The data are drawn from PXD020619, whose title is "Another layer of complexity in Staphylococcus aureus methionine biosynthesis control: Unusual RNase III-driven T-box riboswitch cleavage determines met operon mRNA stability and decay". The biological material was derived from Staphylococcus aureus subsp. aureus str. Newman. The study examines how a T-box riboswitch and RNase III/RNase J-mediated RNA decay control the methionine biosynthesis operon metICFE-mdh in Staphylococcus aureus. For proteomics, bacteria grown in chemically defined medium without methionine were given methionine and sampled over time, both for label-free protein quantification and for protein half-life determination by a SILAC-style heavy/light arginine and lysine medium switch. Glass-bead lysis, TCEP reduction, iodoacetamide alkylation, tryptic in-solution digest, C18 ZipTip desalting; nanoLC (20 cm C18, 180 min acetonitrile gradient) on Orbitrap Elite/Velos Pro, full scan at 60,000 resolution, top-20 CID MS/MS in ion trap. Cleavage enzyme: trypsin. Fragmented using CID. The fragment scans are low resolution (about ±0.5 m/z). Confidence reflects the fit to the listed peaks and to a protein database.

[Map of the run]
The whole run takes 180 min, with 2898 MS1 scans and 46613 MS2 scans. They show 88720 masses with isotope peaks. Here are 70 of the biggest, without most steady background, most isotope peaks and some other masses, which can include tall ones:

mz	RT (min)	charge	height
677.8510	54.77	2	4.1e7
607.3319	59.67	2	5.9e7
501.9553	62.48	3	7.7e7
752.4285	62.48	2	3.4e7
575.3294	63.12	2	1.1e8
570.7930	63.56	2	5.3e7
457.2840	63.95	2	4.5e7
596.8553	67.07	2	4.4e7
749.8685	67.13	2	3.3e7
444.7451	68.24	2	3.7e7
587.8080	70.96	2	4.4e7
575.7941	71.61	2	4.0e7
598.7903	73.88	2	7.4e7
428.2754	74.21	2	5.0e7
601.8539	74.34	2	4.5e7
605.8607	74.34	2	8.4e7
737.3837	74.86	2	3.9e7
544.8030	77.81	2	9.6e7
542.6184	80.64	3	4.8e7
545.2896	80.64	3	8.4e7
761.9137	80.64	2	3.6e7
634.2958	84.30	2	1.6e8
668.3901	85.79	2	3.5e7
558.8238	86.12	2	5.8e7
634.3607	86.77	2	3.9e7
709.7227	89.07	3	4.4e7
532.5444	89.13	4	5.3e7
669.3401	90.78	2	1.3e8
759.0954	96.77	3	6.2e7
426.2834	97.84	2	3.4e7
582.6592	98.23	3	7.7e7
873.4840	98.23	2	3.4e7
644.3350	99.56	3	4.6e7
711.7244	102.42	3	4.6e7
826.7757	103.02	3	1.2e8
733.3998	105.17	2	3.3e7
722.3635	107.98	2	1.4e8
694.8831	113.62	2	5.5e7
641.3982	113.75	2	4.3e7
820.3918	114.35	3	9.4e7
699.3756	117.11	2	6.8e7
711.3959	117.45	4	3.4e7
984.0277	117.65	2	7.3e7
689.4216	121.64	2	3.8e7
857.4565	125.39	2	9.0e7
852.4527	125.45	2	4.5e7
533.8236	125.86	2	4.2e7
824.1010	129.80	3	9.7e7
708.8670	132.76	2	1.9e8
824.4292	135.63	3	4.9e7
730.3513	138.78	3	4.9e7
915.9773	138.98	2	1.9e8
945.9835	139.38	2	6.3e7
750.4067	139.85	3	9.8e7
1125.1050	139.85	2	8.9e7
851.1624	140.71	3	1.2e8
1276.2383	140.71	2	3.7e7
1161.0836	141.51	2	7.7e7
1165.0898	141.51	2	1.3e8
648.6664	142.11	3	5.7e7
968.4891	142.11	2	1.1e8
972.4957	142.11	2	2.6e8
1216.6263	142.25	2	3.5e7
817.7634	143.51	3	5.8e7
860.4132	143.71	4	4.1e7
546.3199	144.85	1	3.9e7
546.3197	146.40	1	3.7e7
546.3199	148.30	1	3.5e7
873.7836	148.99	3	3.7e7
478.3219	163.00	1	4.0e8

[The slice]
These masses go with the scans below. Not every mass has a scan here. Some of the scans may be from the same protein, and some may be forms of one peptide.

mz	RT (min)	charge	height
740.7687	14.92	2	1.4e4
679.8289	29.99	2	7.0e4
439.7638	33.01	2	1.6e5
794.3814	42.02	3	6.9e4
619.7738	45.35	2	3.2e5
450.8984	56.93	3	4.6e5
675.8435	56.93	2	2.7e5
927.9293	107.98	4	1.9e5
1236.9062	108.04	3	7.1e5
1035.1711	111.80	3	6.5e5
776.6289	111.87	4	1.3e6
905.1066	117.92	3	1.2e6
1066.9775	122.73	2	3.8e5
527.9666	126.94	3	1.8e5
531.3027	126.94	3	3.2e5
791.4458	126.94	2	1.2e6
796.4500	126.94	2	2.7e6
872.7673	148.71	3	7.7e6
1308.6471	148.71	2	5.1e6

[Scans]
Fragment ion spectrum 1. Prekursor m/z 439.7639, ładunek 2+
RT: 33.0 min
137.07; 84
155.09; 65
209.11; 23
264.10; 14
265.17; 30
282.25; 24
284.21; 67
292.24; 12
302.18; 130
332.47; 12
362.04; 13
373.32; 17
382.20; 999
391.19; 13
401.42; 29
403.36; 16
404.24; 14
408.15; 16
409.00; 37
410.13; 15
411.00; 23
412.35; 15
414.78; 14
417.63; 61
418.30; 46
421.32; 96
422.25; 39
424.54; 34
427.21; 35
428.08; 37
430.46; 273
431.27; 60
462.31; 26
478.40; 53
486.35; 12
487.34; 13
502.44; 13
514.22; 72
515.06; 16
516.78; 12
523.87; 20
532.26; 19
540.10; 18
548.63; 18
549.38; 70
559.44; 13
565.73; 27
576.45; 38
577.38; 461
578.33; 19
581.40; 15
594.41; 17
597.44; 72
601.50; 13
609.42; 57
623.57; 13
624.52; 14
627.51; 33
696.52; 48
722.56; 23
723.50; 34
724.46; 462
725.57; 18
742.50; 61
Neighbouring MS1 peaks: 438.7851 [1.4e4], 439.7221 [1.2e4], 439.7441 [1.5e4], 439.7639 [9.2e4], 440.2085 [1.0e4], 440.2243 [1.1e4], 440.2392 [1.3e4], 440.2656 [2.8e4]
Possible peptides:
1. DR[Label:13C(6)15N(4)]PVVFK[Label:13C(6)15N(2)] | 99%
Fragment matches:
- y(1)-H2O+, 137.07
- y(1)+, 155.09
- b(2)-NH3+, 265.17
- b(2)+, 282.25
- y(2)-H2O+, 284.21
- y(2)+, 302.18
- y(6)++, 382.20
- y(3)+, 401.42
- parent-H2O++, 430.46
- b(4)+, 478.40
- a(5)+, 549.38
- b(5)+, 577.38
- b(5)+ M+1, 578.33
- y(5)+, 597.44
- b(6)+, 724.46
- b(6)+ M+1, 725.57

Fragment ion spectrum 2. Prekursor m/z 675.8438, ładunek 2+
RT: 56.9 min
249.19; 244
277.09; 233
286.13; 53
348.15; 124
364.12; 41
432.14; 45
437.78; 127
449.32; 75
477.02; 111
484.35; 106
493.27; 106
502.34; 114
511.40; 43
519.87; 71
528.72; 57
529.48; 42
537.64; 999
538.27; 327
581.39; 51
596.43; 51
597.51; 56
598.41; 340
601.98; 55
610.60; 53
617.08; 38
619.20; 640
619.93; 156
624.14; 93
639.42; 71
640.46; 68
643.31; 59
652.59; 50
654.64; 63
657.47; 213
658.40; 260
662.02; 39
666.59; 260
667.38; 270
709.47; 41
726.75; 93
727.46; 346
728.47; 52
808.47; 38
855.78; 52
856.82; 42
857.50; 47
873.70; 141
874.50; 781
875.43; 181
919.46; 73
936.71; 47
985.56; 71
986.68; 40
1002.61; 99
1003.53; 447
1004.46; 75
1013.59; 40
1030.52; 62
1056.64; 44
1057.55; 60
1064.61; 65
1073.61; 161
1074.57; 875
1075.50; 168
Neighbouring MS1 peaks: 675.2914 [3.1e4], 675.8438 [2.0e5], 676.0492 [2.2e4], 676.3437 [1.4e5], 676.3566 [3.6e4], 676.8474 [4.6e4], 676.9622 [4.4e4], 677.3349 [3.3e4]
Possible peptides:
1. LYAEFENYK[Label:13C(6)15N(2)]R[Label:13C(6)15N(4)] | 99%
Fragment matches:
- a(2)+, 249.19
- b(2)+, 277.09
- b(3)+, 348.15
- y(6)++, 437.78
- a(4)+, 449.32
- y(3)+, 484.35
- y(7)-H2O++, 493.27
- y(7)++, 502.34
- y(8)++, 537.64
- y(4)-NH3+, 581.39
- y(4)+, 598.41
- y(9)++, 619.20
- y(5)-H2O+, 709.47
- y(5)+, 727.46
- y(5)+ M+1, 728.47
- y(6)-NH3+, 857.50
- y(6)+, 874.50
- y(6)+ M+1, 875.43
- y(7)-H2O+, 985.56
- y(7)-H2O+ M+1, 986.68
- y(7)+, 1003.53
- y(7)+ M+1, 1004.46
- b(8)+, 1030.52
- y(8)-H2O+, 1056.64
- y(8)-NH3+, 1057.55
- y(8)+, 1074.57
- y(8)+ M+1, 1075.50

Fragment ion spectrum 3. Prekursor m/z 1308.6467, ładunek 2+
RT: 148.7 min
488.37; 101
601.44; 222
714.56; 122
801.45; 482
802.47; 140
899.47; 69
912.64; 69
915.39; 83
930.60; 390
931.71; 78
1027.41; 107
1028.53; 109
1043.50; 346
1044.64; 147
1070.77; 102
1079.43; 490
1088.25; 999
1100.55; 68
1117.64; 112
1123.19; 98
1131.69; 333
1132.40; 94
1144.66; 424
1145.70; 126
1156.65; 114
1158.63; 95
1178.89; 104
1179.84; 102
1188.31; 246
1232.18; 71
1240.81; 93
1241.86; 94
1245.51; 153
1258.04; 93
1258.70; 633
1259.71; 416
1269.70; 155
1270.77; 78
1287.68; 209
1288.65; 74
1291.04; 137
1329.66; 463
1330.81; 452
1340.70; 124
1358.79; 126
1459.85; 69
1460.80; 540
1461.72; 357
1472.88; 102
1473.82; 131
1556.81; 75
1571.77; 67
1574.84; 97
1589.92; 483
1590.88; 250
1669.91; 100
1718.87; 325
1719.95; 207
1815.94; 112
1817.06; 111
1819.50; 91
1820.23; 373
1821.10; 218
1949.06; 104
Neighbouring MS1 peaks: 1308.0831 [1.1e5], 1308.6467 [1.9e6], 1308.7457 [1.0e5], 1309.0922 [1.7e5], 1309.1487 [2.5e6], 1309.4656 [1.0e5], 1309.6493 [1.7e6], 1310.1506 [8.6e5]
Possible peptides:
1. LQISPEETEEMANTLESILDFAK[Label:13C(6)15N(2)] | 99%
Fragment matches:
- y(4)+, 488.37
- y(5)+, 601.44
- y(6)+, 714.56
- y(7)+, 801.45
- y(7)+ M+1, 802.47
- y(8)-H2O+, 912.64
- y(8)+, 930.60
- y(8)+ M+1, 931.71
- b(9)+, 1027.41
- y(9)+, 1043.50
- y(9)+ M+1, 1044.64
- y(19)++, 1088.25
- y(20)++, 1131.69
- y(10)+, 1144.66
- y(10)+ M+1, 1145.70
- b(10)+, 1156.65
- y(21)++, 1188.31
- y(11)+, 1258.70
- y(11)+ M+1, 1259.71
- b(11)-H2O+, 1269.70
- b(11)-H2O+ M+1, 1270.77
- b(11)+, 1287.68
- b(11)+ M+1, 1288.65
- y(12)+, 1329.66
- y(12)+ M+1, 1330.81
- b(12)-H2O+, 1340.70
- b(12)+, 1358.79
- y(13)+, 1460.80
- y(13)+ M+1, 1461.72
- b(13)+, 1472.88
- b(14)-NH3+, 1556.81
- y(14)-H2O+, 1571.77
- y(14)+, 1589.92
- y(14)+ M+1, 1590.88
- b(15)-NH3+, 1669.91
- y(15)+, 1718.87
- y(15)+ M+1, 1719.95
- b(16)+, 1815.94
- b(16)+ M+1, 1817.06
- y(16)+, 1820.23
- y(16)+ M+1, 1821.10
- y(17)+, 1949.06

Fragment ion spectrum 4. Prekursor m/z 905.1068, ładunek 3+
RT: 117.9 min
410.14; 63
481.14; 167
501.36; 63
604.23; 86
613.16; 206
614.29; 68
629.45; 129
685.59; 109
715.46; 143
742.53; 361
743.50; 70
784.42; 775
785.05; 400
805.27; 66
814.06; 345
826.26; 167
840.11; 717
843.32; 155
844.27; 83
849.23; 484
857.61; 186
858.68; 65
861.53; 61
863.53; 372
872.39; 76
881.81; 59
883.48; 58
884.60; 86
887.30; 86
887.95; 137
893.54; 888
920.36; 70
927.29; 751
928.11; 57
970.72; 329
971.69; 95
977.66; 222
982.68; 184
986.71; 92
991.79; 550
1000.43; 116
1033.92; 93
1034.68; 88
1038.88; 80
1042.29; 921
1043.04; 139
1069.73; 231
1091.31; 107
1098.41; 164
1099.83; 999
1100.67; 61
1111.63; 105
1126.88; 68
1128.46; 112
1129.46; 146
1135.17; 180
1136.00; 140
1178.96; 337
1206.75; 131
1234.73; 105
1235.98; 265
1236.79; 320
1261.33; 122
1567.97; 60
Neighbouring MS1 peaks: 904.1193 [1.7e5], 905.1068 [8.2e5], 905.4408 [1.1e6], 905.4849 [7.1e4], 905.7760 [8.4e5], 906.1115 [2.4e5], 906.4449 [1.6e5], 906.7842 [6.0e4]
Possible peptides:
1. QNDSADTEGVEPTYHVLDLQNVLR | 99%
Fragment matches:
- y(4)+, 501.36
- y(10)++, 604.23
- y(5)+, 629.45
- y(11)++, 685.59
- b(7)-NH3+, 715.46
- y(6)+, 742.53
- y(6)+ M+1, 743.50
- y(13)++, 784.42
- b(15)-H2O++, 814.06
- b(8)-H2O+, 843.32
- b(8)-H2O+ M+1, 844.27
- y(14)++, 849.23
- y(7)+, 857.61
- y(7)+ M+1, 858.68
- b(8)+, 861.53
- b(16)-H2O++, 863.53
- b(16)++, 872.39
- y(16)++, 927.29
- y(8)+, 970.72
- y(8)+ M+1, 971.69
- b(18)-H2O++, 977.66
- y(17)-H2O++, 982.68
- b(18)++, 986.71
- y(17)++, 991.79
- b(10)-NH3+, 1000.43
- y(18)++, 1042.29
- y(9)+, 1069.73
- y(19)++, 1099.83
- b(11)-H2O+, 1128.46
- b(11)-NH3+, 1129.46
- y(20)++, 1135.17
- y(21)++, 1178.96
- y(10)+, 1206.75
- b(23)-H2O++, 1261.33
- y(13)+, 1567.97

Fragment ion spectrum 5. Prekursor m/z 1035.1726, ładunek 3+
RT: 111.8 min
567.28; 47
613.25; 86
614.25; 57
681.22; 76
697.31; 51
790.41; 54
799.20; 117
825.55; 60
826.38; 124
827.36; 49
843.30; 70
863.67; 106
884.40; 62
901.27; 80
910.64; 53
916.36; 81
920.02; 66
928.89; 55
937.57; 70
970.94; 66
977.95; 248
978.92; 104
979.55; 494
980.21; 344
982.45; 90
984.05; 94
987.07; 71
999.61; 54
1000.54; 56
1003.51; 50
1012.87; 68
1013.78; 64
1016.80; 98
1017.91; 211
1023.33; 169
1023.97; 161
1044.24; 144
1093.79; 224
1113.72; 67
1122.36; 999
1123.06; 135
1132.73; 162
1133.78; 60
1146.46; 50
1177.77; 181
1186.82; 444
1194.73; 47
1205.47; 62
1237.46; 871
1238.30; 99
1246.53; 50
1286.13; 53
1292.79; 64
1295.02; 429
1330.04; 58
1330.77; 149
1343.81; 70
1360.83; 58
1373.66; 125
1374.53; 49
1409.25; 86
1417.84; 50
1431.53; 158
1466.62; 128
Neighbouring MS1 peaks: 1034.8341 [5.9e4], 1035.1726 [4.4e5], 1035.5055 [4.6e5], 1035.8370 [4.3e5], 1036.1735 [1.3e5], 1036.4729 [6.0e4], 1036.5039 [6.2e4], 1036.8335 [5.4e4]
Against scan 4, the neutral mass is about 390.20 Da heavier. Moved by the same mass, divided by the ion's charge: that scan's y(6)+ to 1132.73 (y(9)+ here), y(8)+ to 1360.83 (y(11)+ here), y(10)++ to 799.20 (y(13)++ here), y(13)++ to 979.55 (y(16)++ here), y(14)++ to 1044.24 (y(17)++ here).
Possible peptides:
1. QNDSADTEGVEPTYHVLDLQNVLR[Label:13C(6)15N(4)]EDK[Label:13C(6)15N(2)] | 99%
Fragment matches:
- b(6)-H2O+, 613.25
- y(13)++, 799.20
- b(8)-H2O+, 843.30
- y(22)+++ or b(16)-H2O++, 863.67
- b(9)-NH3+, 901.27
- y(24)+++, 916.36
- b(17)++, 928.89
- y(16)++, 979.55
- b(26)+++, 984.05
- y(17)++, 1044.24
- y(18)++, 1093.79
- y(19)++, 1122.36
- y(9)+, 1132.73
- y(9)+ M+1, 1133.78
- b(11)+, 1146.46
- y(20)-H2O++, 1177.77
- y(20)++, 1186.82
- y(21)++, 1237.46
- y(22)++, 1295.02
- y(11)-NH3+, 1343.81
- y(11)+, 1360.83
- y(24)++, 1373.66
- b(25)++, 1417.84
- y(25)++, 1431.53

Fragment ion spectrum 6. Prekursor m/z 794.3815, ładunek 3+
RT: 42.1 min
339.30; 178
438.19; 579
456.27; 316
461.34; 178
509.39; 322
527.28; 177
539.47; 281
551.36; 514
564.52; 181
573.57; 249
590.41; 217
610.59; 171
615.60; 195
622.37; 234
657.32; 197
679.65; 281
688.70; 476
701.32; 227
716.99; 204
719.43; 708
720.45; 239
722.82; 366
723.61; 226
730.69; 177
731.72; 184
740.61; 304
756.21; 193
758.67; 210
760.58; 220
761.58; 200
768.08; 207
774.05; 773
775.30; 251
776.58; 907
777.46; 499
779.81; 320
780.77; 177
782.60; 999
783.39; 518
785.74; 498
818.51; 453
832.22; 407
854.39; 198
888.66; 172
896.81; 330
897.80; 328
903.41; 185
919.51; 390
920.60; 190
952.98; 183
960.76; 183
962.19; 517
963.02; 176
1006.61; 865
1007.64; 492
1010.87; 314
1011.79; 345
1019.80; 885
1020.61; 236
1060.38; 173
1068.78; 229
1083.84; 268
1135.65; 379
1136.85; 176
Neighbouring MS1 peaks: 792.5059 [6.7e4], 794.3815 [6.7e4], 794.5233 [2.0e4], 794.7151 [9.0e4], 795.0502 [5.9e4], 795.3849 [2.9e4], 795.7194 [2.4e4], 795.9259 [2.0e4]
Possible peptides:
1. TNKDESVEKNTESTVEETNVK | 99%
Fragment matches:
- y(4)+, 461.34
- b(10)-H2O++, 564.52
- b(10)++, 573.57
- y(5)+, 590.41
- b(6)-H2O+, 657.32
- b(12)++, 688.70
- y(6)+, 719.43
- y(6)+ M+1, 720.45
- y(19)+++ or b(13)-H2O++, 722.82
- b(14)++, 782.60
- y(7)+, 818.51
- b(15)++, 832.22
- b(16)++, 896.81
- b(8)+, 903.41
- y(8)+, 919.51
- y(8)+ M+1, 920.60
- y(17)++, 962.19
- y(9)+, 1006.61
- y(9)+ M+1, 1007.64
- b(18)++, 1011.79
- y(18)++, 1019.80
- b(19)++, 1068.78
- y(19)++, 1083.84
- y(10)+, 1135.65
- y(10)+ M+1, 1136.85

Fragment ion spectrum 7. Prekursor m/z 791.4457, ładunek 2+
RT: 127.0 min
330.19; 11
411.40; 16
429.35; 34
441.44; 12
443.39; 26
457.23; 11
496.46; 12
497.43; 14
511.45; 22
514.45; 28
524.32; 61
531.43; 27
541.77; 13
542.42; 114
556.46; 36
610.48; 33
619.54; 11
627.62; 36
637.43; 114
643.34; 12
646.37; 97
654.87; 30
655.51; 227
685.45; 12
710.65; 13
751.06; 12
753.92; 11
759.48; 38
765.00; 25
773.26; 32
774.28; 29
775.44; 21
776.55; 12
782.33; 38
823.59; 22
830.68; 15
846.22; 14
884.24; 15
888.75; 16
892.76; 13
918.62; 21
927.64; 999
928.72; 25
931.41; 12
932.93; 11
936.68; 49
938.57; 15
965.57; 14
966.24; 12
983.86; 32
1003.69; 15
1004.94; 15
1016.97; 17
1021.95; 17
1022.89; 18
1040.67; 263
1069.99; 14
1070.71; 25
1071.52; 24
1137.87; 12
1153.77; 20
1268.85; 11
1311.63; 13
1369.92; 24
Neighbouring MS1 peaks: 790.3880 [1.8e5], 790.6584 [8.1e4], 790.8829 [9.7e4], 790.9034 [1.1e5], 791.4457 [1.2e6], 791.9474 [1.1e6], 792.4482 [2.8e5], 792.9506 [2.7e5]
Possible peptides:
1. VLTDILPAIDNIER | 99%
Fragment matches:
- b(4)+, 429.35
- b(5)-H2O+, 524.32
- y(4)+, 531.43
- b(5)+, 542.42
- a(6)+, 627.62
- b(6)-H2O+, 637.43
- y(5)+, 646.37
- b(6)+, 655.51
- y(6)+, 759.48
- b(8)+, 823.59
- b(9)-H2O+, 918.62
- y(8)+, 927.64
- y(8)+ M+1, 928.72
- b(9)+, 936.68
- y(9)+, 1040.67
- y(10)+, 1153.77
- y(12)+, 1369.92

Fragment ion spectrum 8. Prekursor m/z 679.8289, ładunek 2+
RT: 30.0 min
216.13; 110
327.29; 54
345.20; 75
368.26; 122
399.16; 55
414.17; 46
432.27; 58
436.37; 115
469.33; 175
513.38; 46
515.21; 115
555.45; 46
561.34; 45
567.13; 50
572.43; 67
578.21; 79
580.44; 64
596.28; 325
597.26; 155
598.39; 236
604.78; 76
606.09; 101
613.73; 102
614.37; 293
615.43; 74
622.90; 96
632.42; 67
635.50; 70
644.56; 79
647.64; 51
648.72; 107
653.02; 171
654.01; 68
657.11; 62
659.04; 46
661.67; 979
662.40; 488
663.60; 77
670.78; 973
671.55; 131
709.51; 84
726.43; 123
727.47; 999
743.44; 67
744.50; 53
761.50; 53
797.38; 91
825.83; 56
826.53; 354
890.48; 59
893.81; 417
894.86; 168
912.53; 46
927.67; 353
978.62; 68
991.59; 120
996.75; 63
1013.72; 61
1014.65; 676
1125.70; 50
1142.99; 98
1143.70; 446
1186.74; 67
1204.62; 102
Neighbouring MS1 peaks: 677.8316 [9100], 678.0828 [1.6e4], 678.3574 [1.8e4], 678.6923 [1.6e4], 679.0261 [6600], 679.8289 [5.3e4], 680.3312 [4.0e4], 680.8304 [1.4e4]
Possible peptides:
1. NTESTVEETNVK[Label:13C(6)15N(2)] | 99%
Fragment matches:
- b(2)+, 216.13
- b(3)-H2O+, 327.29
- b(3)+, 345.20
- y(3)+, 368.26
- b(4)-H2O+, 414.17
- b(4)+, 432.27
- y(4)+, 469.33
- b(5)-H2O+, 515.21
- y(10)++, 572.43
- y(5)-H2O+, 580.44
- y(5)+, 598.39
- b(6)-H2O+, 614.37
- y(11)++, 622.90
- b(6)+, 632.42
- parent-H2O++, 670.78
- y(6)-H2O+, 709.51
- y(6)+, 727.47
- b(7)-H2O+, 743.44
- b(7)+, 761.50
- y(7)+, 826.53
- b(8)+, 890.48
- y(8)+, 927.67
- b(9)+, 991.59
- y(9)+, 1014.65
- y(10)-H2O+, 1125.70
- y(10)+, 1143.70
- b(11)-H2O+, 1186.74
- b(11)+, 1204.62

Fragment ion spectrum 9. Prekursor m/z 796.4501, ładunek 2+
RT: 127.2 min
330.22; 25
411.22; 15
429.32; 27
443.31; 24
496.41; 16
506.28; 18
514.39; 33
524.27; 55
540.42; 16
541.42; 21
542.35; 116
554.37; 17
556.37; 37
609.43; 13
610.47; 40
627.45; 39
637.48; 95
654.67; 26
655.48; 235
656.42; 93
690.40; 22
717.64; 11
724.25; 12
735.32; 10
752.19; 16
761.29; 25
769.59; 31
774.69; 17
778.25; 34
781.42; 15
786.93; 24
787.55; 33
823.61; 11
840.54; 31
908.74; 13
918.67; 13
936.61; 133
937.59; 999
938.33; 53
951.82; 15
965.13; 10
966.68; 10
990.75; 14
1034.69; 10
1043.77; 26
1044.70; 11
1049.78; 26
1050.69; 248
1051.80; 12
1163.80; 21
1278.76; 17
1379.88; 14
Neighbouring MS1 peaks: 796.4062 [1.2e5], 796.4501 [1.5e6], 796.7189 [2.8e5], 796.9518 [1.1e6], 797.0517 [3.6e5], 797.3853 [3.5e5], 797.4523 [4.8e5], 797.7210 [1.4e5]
Relative to scan 7, the neutral mass is about 10.01 Da heavier. The peaks in common include scan 7's b(4)+, b(5)+, b(6)+ and b(9)+. Shifted by that mass: that scan's y(4)+ to 541.42, y(5)+ to 656.42, y(6)+ to 769.59, y(8)+ to 937.59, y(9)+ to 1050.69.
Possible peptides:
1. VLTDILPAIDNIER[Label:13C(6)15N(4)] | 99%
Fragment matches:
- b(4)+, 429.32
- a(5)+, 514.39
- y(4)+, 541.42
- b(5)+, 542.35
- a(6)+, 627.45
- b(6)-H2O+, 637.48
- b(6)+, 655.48
- y(5)+, 656.42
- y(12)++, 690.40
- y(6)+, 769.59
- parent-H2O++, 787.55
- y(7)+, 840.54
- b(9)-H2O+, 918.67
- b(9)+, 936.61
- y(8)+, 937.59
- y(9)+, 1050.69
- y(10)+, 1163.80

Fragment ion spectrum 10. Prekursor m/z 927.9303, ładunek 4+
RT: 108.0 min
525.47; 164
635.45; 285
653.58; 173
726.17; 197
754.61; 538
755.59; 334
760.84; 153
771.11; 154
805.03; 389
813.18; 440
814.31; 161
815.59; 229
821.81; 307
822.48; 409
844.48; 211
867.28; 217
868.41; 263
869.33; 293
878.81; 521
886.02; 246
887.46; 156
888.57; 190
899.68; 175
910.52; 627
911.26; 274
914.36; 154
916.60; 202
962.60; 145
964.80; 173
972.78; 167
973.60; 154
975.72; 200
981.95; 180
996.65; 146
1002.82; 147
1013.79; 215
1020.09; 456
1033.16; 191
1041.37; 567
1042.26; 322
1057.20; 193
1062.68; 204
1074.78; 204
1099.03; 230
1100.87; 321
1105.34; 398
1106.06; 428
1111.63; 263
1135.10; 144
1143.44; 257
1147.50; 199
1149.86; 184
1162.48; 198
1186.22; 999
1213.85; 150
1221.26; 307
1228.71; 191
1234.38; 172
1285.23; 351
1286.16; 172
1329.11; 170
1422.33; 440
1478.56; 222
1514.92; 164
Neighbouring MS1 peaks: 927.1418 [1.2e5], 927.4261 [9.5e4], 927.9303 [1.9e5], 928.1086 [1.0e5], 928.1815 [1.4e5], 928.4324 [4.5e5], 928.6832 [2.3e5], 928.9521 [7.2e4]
Possible peptides:
1. TEGEAFDPNIHQAVVQDDNPDFESGEITQELQK[Label:13C(6)15N(2)] | 90%
Fragment matches:
- y(4)+, 525.47
- y(5)+, 653.58
- y(6)+, 754.61
- y(6)+ M+1, 755.59
- b(15)++, 805.03
- y(7)+, 867.28
- b(16)++, 869.33
- y(8)+, 996.65
- b(19)++, 1041.37
- y(19)++, 1100.87
- b(21)++, 1147.50
- b(23)++, 1285.23
- b(27)++, 1478.56

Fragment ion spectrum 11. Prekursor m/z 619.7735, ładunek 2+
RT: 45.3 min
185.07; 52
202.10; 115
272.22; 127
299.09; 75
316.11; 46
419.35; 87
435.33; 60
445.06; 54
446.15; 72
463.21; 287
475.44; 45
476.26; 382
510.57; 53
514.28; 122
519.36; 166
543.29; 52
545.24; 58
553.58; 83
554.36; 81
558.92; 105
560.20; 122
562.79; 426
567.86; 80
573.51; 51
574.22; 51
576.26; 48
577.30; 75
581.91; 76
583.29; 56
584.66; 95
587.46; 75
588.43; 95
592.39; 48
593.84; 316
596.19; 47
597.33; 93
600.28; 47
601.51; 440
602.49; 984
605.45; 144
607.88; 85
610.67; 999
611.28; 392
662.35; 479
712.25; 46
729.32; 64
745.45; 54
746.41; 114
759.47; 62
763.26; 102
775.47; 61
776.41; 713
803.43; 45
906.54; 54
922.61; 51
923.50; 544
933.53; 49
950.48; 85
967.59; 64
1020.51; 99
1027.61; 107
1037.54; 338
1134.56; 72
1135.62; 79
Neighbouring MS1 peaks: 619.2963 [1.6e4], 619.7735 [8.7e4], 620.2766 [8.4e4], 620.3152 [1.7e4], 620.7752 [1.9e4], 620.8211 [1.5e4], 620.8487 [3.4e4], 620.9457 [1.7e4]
Possible peptides:
1. NSNFNGEGFSR[Label:13C(6)15N(4)] | 99%
Fragment matches:
- b(2)+, 202.10
- y(2)+, 272.22
- b(3)-NH3+, 299.09
- b(3)+, 316.11
- y(3)+, 419.35
- a(4)+, 435.33
- b(4)-NH3+, 446.15
- b(4)+, 463.21
- y(4)+, 476.26
- y(9)++, 519.36
- b(5)-NH3+, 560.20
- y(10)++, 562.79
- b(5)+, 577.30
- y(5)-H2O+, 587.46
- y(5)+, 605.45
- parent-H2O++, 610.67
- y(6)+, 662.35
- b(7)-H2O+, 745.45
- b(7)-NH3+, 746.41
- y(7)-NH3+, 759.47
- b(7)+, 763.26
- y(7)+, 776.41
- b(8)-NH3+, 803.43
- y(8)-NH3+, 906.54
- y(8)+, 923.50
- b(9)-NH3+, 950.48
- y(9)-NH3+, 1020.51
- y(9)+, 1037.54

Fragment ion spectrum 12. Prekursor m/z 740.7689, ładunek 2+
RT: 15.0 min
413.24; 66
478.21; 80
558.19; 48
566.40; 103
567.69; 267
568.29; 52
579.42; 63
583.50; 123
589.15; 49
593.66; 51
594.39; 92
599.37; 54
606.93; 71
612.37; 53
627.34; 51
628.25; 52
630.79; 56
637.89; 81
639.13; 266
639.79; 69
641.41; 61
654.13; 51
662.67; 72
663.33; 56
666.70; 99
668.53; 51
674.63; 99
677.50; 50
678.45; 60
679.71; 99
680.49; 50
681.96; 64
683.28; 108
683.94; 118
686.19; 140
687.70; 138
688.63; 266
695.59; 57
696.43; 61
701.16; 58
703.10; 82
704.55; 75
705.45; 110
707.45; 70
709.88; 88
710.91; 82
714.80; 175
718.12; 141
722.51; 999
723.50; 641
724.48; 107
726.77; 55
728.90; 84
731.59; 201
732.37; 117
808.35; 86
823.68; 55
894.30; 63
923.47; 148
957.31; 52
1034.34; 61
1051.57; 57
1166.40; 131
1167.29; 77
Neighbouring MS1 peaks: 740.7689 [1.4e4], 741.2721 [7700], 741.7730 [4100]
Possible peptides:
1. DAQDQDNDDHGGGH | 99%
Fragment matches:
- b(4)-NH3+, 413.24
- b(5)+, 558.19
- y(6)+, 579.42
- y(13)++, 683.28
- y(8)+, 808.35
- y(9)+, 923.47
- y(10)-NH3+, 1034.34
- y(10)+, 1051.57
- y(11)+, 1166.40
- y(11)+ M+1, 1167.29

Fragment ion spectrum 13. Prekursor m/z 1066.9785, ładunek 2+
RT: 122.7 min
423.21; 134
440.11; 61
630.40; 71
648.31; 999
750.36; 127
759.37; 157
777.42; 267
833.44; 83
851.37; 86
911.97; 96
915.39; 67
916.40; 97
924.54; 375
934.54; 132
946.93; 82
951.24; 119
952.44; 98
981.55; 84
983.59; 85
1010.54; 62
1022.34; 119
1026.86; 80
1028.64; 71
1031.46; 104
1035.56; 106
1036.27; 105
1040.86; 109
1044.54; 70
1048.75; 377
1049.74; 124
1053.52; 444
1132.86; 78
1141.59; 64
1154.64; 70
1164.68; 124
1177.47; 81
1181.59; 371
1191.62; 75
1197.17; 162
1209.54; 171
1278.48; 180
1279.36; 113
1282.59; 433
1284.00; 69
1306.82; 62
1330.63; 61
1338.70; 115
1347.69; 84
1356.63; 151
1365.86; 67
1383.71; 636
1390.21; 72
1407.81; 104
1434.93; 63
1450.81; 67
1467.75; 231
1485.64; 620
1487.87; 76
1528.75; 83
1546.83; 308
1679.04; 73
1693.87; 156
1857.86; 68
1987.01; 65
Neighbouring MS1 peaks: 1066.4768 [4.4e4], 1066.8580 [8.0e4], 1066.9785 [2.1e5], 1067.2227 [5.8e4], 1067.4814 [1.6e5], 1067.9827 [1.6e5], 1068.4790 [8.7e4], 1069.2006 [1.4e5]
Possible peptides:
1. YFEFYTTQEFEPQFEK | 99%
Fragment matches:
- y(3)+, 423.21
- b(3)+, 440.11
- y(5)-H2O+, 630.40
- y(5)+, 648.31
- b(5)+, 750.36
- y(6)-H2O+, 759.37
- y(6)+, 777.42
- b(6)-H2O+, 833.44
- b(6)+, 851.37
- y(14)++, 911.97
- y(7)+, 924.54
- b(7)-H2O+, 934.54
- b(7)+, 952.44
- y(8)-H2O+, 1035.56
- y(8)+, 1053.52
- y(9)+, 1181.59
- b(9)-H2O+, 1191.62
- b(9)+, 1209.54
- y(10)+, 1282.59
- b(10)-H2O+, 1338.70
- b(10)+, 1356.63
- y(11)+, 1383.71
- b(11)-H2O+, 1467.75
- b(11)+, 1485.64
- y(12)-H2O+, 1528.75
- y(12)+, 1546.83
- y(13)+, 1693.87
- b(14)+, 1857.86
- b(15)+, 1987.01

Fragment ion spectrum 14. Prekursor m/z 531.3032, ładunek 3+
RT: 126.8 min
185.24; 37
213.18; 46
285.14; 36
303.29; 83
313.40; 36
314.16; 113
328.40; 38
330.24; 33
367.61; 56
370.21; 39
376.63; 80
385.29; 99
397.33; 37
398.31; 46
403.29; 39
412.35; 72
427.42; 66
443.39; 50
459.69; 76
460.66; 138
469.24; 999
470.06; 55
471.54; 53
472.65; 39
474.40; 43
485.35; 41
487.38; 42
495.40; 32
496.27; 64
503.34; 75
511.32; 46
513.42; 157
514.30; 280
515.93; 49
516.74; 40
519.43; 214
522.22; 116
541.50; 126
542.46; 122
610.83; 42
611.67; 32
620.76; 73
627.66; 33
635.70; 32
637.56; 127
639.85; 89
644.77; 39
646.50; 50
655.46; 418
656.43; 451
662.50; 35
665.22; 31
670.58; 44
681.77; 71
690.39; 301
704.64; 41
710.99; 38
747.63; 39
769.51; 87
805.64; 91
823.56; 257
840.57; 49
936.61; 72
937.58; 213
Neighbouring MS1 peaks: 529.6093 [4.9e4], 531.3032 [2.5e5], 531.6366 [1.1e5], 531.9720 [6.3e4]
Same neutral mass as scan 9, at another charge and at about the same time. Recurring here: that scan's b(6)+, b(9)+, y(4)+, y(5)+, y(6)+, y(7)+, y(8)+ and y(12)++.
Possible peptides:
1. VLTDILPAIDNIER[Label:13C(6)15N(4)] | 99%
Fragment matches:
- b(2)+, 213.18
- y(2)+, 314.16
- y(6)++, 385.29
- y(3)+, 427.42
- y(8)++ or b(9)++, 469.24
- a(5)+, 514.30
- y(4)+, 541.50
- b(6)-H2O+, 637.56
- y(11)++ or b(12)++, 639.85
- b(6)+, 655.46
- y(5)+, 656.43
- y(12)++, 690.39
- y(6)+, 769.51
- b(8)-H2O+, 805.64
- b(8)+, 823.56
- y(7)+, 840.57
- b(9)+, 936.61
- y(8)+, 937.58

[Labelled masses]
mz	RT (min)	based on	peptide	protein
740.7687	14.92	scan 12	DAQDQDNDDHGGGH	qoxA
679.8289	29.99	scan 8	NTESTVEETNVK[Label:13C(6)15N(2)]	grpE
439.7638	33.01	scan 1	DR[Label:13C(6)15N(4)]PVVFK[Label:13C(6)15N(2)]	qoxA
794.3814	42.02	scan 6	TNKDESVEKNTESTVEETNVK	grpE
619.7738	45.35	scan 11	NSNFNGEGFSR[Label:13C(6)15N(4)]	qoxA
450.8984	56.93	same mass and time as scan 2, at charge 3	LYAEFENYK[Label:13C(6)15N(2)]R[Label:13C(6)15N(4)]	grpE
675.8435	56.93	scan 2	LYAEFENYK[Label:13C(6)15N(2)]R[Label:13C(6)15N(4)]	grpE
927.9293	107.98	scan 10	TEGEAFDPNIHQAVVQDDNPDFESGEITQELQK[Label:13C(6)15N(2)]	grpE
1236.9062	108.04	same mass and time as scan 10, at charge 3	TEGEAFDPNIHQAVVQDDNPDFESGEITQELQK[Label:13C(6)15N(2)]	grpE
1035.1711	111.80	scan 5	QNDSADTEGVEPTYHVLDLQNVLR[Label:13C(6)15N(4)]EDK[Label:13C(6)15N(2)]	gatC
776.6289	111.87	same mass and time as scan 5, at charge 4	QNDSADTEGVEPTYHVLDLQNVLR[Label:13C(6)15N(4)]EDK[Label:13C(6)15N(2)]	gatC
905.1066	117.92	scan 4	QNDSADTEGVEPTYHVLDLQNVLR	gatC
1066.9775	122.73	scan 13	YFEFYTTQEFEPQFEK	nrdE
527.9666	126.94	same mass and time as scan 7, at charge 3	VLTDILPAIDNIER	grpE
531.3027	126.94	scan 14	VLTDILPAIDNIER[Label:13C(6)15N(4)]	grpE
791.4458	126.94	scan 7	VLTDILPAIDNIER	grpE
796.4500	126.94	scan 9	VLTDILPAIDNIER[Label:13C(6)15N(4)]	grpE
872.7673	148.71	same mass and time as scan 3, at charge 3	LQISPEETEEMANTLESILDFAK[Label:13C(6)15N(2)]	gatC
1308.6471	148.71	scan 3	LQISPEETEEMANTLESILDFAK[Label:13C(6)15N(2)]	gatC

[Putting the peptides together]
- Scans 1, 11 and 12: 3 peptides of Probable quinol oxidase subunit 2 (qoxA, Q99V36). These scans cover residues 150-156, 199-209 and 353-366 of its 366 residues.
- Scans 2, 6, 7, 8, 9, 10 and 14: 5 peptides of Protein GrpE (grpE, A6QHC4). These scans cover residues 2-22, 80-89, 106-119 and 158-190 of its 208 residues.
- Scans 3, 4 and 5: 3 peptides of Aspartyl/glutamyl-tRNA(Asn/Gln) amidotransferase subunit C (gatC, A6QIC9). These scans cover residues 18-67 of its 100 residues.